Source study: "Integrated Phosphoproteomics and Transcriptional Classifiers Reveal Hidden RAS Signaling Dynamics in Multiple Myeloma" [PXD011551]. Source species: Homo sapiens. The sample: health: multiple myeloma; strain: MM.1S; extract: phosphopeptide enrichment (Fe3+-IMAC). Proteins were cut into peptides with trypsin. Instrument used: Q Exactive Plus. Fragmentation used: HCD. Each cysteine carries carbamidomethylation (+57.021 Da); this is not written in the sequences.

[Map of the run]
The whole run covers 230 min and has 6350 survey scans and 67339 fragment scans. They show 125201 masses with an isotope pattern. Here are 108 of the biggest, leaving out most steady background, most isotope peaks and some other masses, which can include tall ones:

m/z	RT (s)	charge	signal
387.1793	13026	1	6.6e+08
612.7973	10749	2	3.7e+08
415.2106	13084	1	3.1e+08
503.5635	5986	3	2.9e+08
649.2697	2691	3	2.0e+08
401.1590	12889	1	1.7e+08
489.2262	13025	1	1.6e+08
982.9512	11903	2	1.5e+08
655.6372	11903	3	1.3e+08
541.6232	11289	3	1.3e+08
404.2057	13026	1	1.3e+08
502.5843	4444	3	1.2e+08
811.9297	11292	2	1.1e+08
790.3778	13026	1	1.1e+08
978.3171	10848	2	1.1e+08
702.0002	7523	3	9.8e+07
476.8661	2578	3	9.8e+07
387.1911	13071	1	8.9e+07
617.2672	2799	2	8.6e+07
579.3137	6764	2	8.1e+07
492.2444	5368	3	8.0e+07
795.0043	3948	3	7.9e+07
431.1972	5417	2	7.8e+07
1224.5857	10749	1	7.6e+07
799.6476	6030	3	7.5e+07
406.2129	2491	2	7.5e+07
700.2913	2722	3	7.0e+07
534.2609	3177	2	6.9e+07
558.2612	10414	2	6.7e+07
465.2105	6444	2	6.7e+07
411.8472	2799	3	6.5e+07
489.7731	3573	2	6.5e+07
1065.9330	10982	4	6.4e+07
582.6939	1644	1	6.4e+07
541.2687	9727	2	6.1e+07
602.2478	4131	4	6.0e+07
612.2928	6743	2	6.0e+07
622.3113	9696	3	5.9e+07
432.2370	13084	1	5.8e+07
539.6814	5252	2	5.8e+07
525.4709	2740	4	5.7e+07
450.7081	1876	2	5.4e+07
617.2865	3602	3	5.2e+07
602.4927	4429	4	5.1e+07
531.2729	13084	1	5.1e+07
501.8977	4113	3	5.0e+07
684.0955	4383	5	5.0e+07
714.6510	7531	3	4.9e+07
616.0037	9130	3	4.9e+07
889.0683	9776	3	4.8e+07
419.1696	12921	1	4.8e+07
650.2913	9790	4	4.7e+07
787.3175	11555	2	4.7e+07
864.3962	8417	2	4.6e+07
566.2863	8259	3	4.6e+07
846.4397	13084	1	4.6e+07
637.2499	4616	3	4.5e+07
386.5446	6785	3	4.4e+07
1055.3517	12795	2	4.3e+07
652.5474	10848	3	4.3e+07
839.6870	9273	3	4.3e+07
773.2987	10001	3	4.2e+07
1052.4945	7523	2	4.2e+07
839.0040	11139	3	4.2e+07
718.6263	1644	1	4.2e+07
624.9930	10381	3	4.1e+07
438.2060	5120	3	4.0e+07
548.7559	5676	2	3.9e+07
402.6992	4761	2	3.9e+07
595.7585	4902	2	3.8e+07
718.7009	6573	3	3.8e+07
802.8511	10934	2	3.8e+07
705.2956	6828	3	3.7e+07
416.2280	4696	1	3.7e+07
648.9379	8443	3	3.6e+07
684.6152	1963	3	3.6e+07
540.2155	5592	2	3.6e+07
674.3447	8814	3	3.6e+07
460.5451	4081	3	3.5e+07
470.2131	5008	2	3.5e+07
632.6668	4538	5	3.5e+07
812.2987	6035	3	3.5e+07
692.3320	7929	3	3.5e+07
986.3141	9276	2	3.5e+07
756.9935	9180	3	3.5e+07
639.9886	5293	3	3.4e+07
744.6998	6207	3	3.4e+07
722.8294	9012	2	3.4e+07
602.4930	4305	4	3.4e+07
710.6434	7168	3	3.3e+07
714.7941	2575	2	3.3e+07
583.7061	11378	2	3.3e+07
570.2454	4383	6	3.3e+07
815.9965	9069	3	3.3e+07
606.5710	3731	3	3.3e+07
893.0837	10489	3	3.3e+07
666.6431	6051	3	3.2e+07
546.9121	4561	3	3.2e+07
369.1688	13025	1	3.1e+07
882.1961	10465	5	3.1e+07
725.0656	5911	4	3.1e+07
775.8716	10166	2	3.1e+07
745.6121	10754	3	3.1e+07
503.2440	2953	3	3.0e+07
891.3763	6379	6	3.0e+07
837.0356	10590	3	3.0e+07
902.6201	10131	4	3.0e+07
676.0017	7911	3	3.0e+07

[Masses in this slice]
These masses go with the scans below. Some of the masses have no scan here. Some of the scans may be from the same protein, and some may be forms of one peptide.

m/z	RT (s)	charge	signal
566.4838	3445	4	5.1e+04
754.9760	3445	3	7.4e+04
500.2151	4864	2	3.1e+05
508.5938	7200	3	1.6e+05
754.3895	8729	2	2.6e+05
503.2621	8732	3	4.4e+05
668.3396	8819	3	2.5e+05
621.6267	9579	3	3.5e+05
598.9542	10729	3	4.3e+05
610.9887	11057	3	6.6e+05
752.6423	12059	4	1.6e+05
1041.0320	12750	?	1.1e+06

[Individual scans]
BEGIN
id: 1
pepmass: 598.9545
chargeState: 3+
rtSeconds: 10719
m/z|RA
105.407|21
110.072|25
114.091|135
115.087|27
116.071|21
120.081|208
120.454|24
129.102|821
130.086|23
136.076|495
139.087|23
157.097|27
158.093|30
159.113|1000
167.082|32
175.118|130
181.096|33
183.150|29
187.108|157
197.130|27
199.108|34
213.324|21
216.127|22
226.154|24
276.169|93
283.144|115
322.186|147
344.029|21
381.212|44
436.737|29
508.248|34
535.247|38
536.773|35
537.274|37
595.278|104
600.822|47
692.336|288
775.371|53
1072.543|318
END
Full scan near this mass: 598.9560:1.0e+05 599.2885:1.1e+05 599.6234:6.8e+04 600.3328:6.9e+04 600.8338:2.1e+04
Labelled peaks: 175.118 = y1, 322.186 = y2, 508.248 = y4, 595.278 = y5, 692.336 = y6, 187.108 = b2, 158.093 = y1-NH3, 775.371 = y7-H3PO4, 1072.543 = y10-H3PO4, 536.773 = y10-H3PO4 2+, 600.822 = y11-H3PO4 2+, 159.113 = a2, 226.154 = int KP, 276.169 = int FK, 120.081 = imm(F), 136.076 = imm(Y), 537.274 = y10-H3PO4 2+ isotope
Rank 1: SVYFKPSLT(+79.97)PSGEFR
Confidence in the match: 90%
Next best: SVYFKPS(+79.97)LTPSGEFR 5%
Source protein: Nuclear pore complex protein Nup153 (NUP153, P49790)

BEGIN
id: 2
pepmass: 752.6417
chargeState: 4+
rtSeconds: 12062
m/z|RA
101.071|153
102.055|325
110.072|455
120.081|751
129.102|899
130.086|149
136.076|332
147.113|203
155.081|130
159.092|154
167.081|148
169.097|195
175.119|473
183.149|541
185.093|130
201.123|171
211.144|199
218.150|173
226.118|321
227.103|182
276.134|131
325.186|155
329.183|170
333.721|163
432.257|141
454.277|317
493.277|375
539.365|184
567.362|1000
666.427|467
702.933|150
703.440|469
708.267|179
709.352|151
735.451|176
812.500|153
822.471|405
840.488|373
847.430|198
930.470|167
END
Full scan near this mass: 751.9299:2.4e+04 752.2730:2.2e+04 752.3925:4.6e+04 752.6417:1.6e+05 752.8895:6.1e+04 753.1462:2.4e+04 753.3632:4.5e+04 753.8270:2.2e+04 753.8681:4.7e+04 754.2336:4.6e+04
Labelled peaks: 147.113 = y1, 218.150 = y2, 493.277 = y4, 709.352 = y6, 454.277 = b4, 567.362 = b5, 666.427 = b6, 333.721 = b6 2+, 840.488 = b8, 930.470 = b25 3+, 129.102 = y1-H2O, 130.086 = y1-NH3, 201.123 = y2-NH3, 329.183 = y3-NH3, 175.119 = b3-H2O 2+, 735.451 = b7-H2O, 539.365 = a5, 812.500 = a8, 167.081 = int PS-H2O, 183.149 = int IP-CO, 185.093 = int PS, 211.144 = int IP, 276.134 = int FQ, 325.186 = int PLN, 101.071 = imm(Q), 120.081 = imm(F)
Rank 1: RIPSIVSSPLNS(+79.97)PLDRSGIDITDFQAK at M+1
Confidence in the match: 70%
Next best: RIPSIVSSPLNSPLDRS(+79.97)GIDITDFQAK at M+1 5%; none of these 25%
Source protein: Nuclear pore complex protein Nup153 (NUP153, P49790), if the peptide is right

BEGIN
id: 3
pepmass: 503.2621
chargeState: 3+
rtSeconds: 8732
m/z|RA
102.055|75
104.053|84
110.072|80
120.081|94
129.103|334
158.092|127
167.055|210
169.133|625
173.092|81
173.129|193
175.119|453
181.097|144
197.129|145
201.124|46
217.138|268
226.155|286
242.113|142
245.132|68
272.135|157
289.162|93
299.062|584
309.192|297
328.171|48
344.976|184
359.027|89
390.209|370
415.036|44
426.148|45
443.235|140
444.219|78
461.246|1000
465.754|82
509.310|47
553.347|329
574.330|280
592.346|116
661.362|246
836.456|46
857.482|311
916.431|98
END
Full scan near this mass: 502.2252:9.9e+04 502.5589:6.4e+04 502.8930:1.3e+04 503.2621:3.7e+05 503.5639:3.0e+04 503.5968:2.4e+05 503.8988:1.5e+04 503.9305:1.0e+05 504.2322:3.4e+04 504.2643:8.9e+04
Labelled peaks: 175.119 = y1, 289.162 = y2, 390.209 = y3, 461.246 = y4, 574.330 = y5, 661.362 = y6, 857.482 = y8, 245.132 = b2, 426.148 = b3, 158.092 = y1-NH3, 272.135 = y2-NH3, 443.235 = y4-H2O, 444.219 = y4-NH3, 328.171 = b3-H3PO4, 916.431 = b8-H2O, 217.138 = a2, 169.133 = int PV-CO, 173.092 = int AT, 173.129 = int SI-CO, 197.129 = int PV, 201.124 = int SI, 226.155 = int PK, 509.310 = int PKPVS, 104.053 = imm(M)
Rank 1: LMT(+79.97)PKPVSIATNR
Confidence in the match: 99%
Next best: none found
Source protein: Nuclear pore complex protein Nup153 (NUP153, P49790)

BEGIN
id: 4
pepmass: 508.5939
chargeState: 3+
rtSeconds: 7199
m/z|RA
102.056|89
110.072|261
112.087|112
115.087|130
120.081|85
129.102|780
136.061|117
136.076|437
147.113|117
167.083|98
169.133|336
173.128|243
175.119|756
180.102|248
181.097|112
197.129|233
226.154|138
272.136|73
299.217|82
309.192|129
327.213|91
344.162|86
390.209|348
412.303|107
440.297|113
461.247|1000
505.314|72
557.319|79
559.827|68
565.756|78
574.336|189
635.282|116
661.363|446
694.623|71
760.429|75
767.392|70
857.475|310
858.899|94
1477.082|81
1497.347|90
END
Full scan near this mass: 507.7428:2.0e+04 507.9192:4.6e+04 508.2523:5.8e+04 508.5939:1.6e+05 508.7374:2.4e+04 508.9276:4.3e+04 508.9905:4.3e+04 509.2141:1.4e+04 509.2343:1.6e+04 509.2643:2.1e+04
Relative to scan 3, the neutral mass is about 16.00 Da heavier. Shared peaks include that scan's y1, y3, y4, y5, y6 and y8.
Labelled peaks: 175.119 = y1, 390.209 = y3, 461.247 = y4, 574.336 = y5, 661.363 = y6, 760.429 = y7, 857.475 = y8, 272.136 = y2-NH3, 197.129 = b2-CH4SO, 344.162 = b3-H3PO4, 226.154 = int PK, 112.087 = imm(R-NH3)
Rank 1: LM(+15.99)T(+79.97)PKPVSIATNR
Confidence in the match: 98%
Next best: none found
Source protein: Nuclear pore complex protein Nup153 (NUP153, P49790)

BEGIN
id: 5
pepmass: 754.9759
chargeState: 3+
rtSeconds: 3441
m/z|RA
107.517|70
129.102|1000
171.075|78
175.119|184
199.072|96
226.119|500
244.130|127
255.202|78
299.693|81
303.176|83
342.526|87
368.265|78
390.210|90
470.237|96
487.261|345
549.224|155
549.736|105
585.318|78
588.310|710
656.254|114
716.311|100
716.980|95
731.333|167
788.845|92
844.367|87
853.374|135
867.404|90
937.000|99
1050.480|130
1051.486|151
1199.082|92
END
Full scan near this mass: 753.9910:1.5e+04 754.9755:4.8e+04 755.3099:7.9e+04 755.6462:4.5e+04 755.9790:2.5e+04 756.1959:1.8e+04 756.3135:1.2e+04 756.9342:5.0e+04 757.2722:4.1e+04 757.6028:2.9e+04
Labelled peaks: 175.119 = y1, 303.176 = y2, 390.210 = y3, 487.261 = y4, 244.130 = y4 2+, 588.310 = y5, 1050.480 = y9, 470.237 = y4-NH3, 731.333 = y13-H3PO4 2+, 788.845 = y14-H3PO4 2+, 853.374 = y15-H3PO4 2+, 199.072 = b2-H2O, 1051.486 = y9 isotope
Rank 1: ESDKEDGRES(+79.97)PSYDTPSQR
Confidence in the match: 98%
Next best: none found
Source protein: Sodium bicarbonate cotransporter 3 (SLC4A7, Q9Y6M7)

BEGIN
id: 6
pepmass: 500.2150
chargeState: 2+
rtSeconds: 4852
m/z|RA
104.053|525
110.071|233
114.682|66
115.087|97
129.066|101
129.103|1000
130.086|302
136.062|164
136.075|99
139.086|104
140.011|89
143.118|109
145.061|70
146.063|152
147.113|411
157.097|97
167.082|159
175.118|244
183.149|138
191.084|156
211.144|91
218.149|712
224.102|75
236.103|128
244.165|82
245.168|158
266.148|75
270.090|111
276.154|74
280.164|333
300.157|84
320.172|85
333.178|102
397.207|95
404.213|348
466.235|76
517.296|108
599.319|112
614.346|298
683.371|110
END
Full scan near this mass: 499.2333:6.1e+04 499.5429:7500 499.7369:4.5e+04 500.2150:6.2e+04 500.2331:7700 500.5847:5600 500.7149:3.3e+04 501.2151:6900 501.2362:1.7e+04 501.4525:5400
Labelled peaks: 147.113 = y1, 218.149 = y2, 333.178 = y3, 404.213 = y4, 517.296 = y5, 614.346 = y6, 129.103 = y1-H2O, 130.086 = y1-NH3, 683.371 = y7-H3PO4, 191.084 = a2, 183.149 = int PL-CO, 211.144 = int PL, 300.157 = int LAD, 397.207 = int PLAD, 104.053 = imm(M)
Rank 1: MSS(+79.97)PLADAK
Confidence in the match: 80%
Next best: MS(+79.97)SPLADAK 20%
Source protein: Nuclear pore complex protein Nup153 (NUP153, P49790)

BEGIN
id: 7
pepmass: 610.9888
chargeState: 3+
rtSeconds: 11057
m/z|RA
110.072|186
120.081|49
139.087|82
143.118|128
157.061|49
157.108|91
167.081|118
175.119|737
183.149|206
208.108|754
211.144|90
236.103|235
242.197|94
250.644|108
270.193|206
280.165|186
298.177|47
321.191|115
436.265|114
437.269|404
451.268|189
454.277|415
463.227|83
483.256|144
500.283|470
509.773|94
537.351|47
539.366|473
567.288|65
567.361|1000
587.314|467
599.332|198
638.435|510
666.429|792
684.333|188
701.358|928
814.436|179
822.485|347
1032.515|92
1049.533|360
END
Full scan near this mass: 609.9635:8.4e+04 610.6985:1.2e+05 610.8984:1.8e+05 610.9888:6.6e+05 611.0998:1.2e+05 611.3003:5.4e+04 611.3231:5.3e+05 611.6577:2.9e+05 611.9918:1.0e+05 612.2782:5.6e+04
Labelled peaks: 175.119 = y1, 500.283 = y4, 250.644 = y4 2+, 587.314 = y5, 701.358 = y6, 814.436 = y7, 270.193 = b2, 454.277 = b4, 567.361 = b5, 666.429 = b6, 157.108 = y1-H2O, 483.256 = y4-NH3, 684.333 = y6-NH3, 436.265 = b4-H2O, 822.485 = b8-H3PO4, 242.197 = a2, 539.366 = a5, 638.435 = a6, 183.149 = int IP-CO, 211.144 = int IP, 280.165 = int IPS-H2O, 298.177 = int IPS
Rank 1: RIPSIVSS(+79.97)PLNSPLDR
Confidence in the match: 60%
Next best: RIPSIVS(+79.97)SPLNSPLDR 40%
Source protein: Nuclear pore complex protein Nup153 (NUP153, P49790)

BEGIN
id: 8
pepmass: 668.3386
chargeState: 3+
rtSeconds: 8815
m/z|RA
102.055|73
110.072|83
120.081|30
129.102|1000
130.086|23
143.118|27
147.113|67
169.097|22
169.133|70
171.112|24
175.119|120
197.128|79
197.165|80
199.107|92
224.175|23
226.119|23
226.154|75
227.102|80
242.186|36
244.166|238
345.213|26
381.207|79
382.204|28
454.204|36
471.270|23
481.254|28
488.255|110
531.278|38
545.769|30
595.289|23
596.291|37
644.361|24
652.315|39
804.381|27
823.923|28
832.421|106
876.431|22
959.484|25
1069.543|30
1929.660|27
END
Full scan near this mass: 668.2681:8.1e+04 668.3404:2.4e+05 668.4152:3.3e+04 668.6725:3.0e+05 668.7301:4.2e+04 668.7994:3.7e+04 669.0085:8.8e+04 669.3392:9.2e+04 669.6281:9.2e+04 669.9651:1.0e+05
Labelled peaks: 147.113 = y1, 244.166 = y2, 345.213 = y3, 531.278 = y5, 644.361 = y6, 242.186 = b2, 129.102 = y1-H2O, 130.086 = y1-NH3, 226.154 = y2-H2O, 1069.543 = y11-H3PO4, 832.421 = y16-H3PO4 2+, 224.175 = b2-H2O, 481.254 = int PVFH, 652.315 = int PVFHNG, 102.055 = imm(E), 110.072 = imm(H), 120.081 = imm(F)
Rank 1: KIPVFHNGST(+79.97)PTLGETPK
Confidence in the match: 60%
Next best: KIPVFHNGS(+79.97)TPTLGETPK 20%; KIPVFHNGSTPT(+79.97)LGETPK 10%
Source protein: Sodium bicarbonate cotransporter 3 (SLC4A7, Q9Y6M7)

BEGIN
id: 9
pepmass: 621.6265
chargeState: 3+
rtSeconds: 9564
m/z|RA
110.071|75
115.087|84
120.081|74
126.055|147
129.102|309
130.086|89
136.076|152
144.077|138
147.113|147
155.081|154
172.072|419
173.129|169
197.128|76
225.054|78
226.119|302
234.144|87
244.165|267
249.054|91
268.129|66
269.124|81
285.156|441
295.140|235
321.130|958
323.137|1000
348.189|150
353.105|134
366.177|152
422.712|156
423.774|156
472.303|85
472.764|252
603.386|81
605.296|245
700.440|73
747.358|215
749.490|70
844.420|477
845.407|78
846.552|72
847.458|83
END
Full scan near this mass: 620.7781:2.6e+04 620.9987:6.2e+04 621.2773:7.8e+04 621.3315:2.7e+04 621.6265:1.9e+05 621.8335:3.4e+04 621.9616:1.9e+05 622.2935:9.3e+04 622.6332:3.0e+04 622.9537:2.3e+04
Labelled peaks: 147.113 = y1, 234.144 = y2, 348.189 = y3, 747.358 = y7, 844.420 = y8, 422.712 = y8 2+, 172.072 = b2, 285.156 = b3, 129.102 = y1-H2O, 130.086 = y1-NH3, 605.296 = y12-H3PO4 2+, 268.129 = b3-NH3, 144.077 = a2, 226.119 = int APG, 269.124 = int PGN
Rank 1: NGILASPQS(+79.97)APGNLDNSK
Confidence in the match: 60%
Next best: NGILAS(+79.97)PQSAPGNLDNSK 30%
Source protein: a variant or close relative of Sodium bicarbonate cotransporter 3 (SLC4A7, Q9Y6M7)

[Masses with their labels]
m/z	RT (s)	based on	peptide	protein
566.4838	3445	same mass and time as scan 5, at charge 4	ESDKEDGRES(+79.97)PSYDTPSQR	SLC4A7
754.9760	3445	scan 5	ESDKEDGRES(+79.97)PSYDTPSQR	SLC4A7
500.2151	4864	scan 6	MSS(+79.97)PLADAK (site uncertain)	NUP153
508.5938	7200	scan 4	LM(+15.99)T(+79.97)PKPVSIATNR	NUP153
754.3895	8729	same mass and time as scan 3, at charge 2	LMT(+79.97)PKPVSIATNR	NUP153
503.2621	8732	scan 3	LMT(+79.97)PKPVSIATNR	NUP153
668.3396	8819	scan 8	KIPVFHNGST(+79.97)PTLGETPK (site uncertain)	SLC4A7
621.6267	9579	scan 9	NGILASPQS(+79.97)APGNLDNSK (site uncertain)	a variant or close relative of SLC4A7
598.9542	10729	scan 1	SVYFKPSLT(+79.97)PSGEFR (site uncertain)	NUP153
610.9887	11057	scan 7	RIPSIVSS(+79.97)PLNSPLDR (site uncertain)	NUP153
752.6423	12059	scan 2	RIPSIVSSPLNS(+79.97)PLDRSGIDITDFQAK at M+1 (uncertain)	NUP153, if the peptide is right
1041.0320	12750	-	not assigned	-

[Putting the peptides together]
- Scans 1, 3, 4, 6 and 7: 4 peptides of Nuclear pore complex protein Nup153 (NUP153, P49790). These scans cover residues 318-342 and 367-394 of its 1475 residues. Scan 2 may belong here too.
- Scans 5, 8 and 9: 3 peptides of Sodium bicarbonate cotransporter 3 (SLC4A7, Q9Y6M7) or of its close relatives.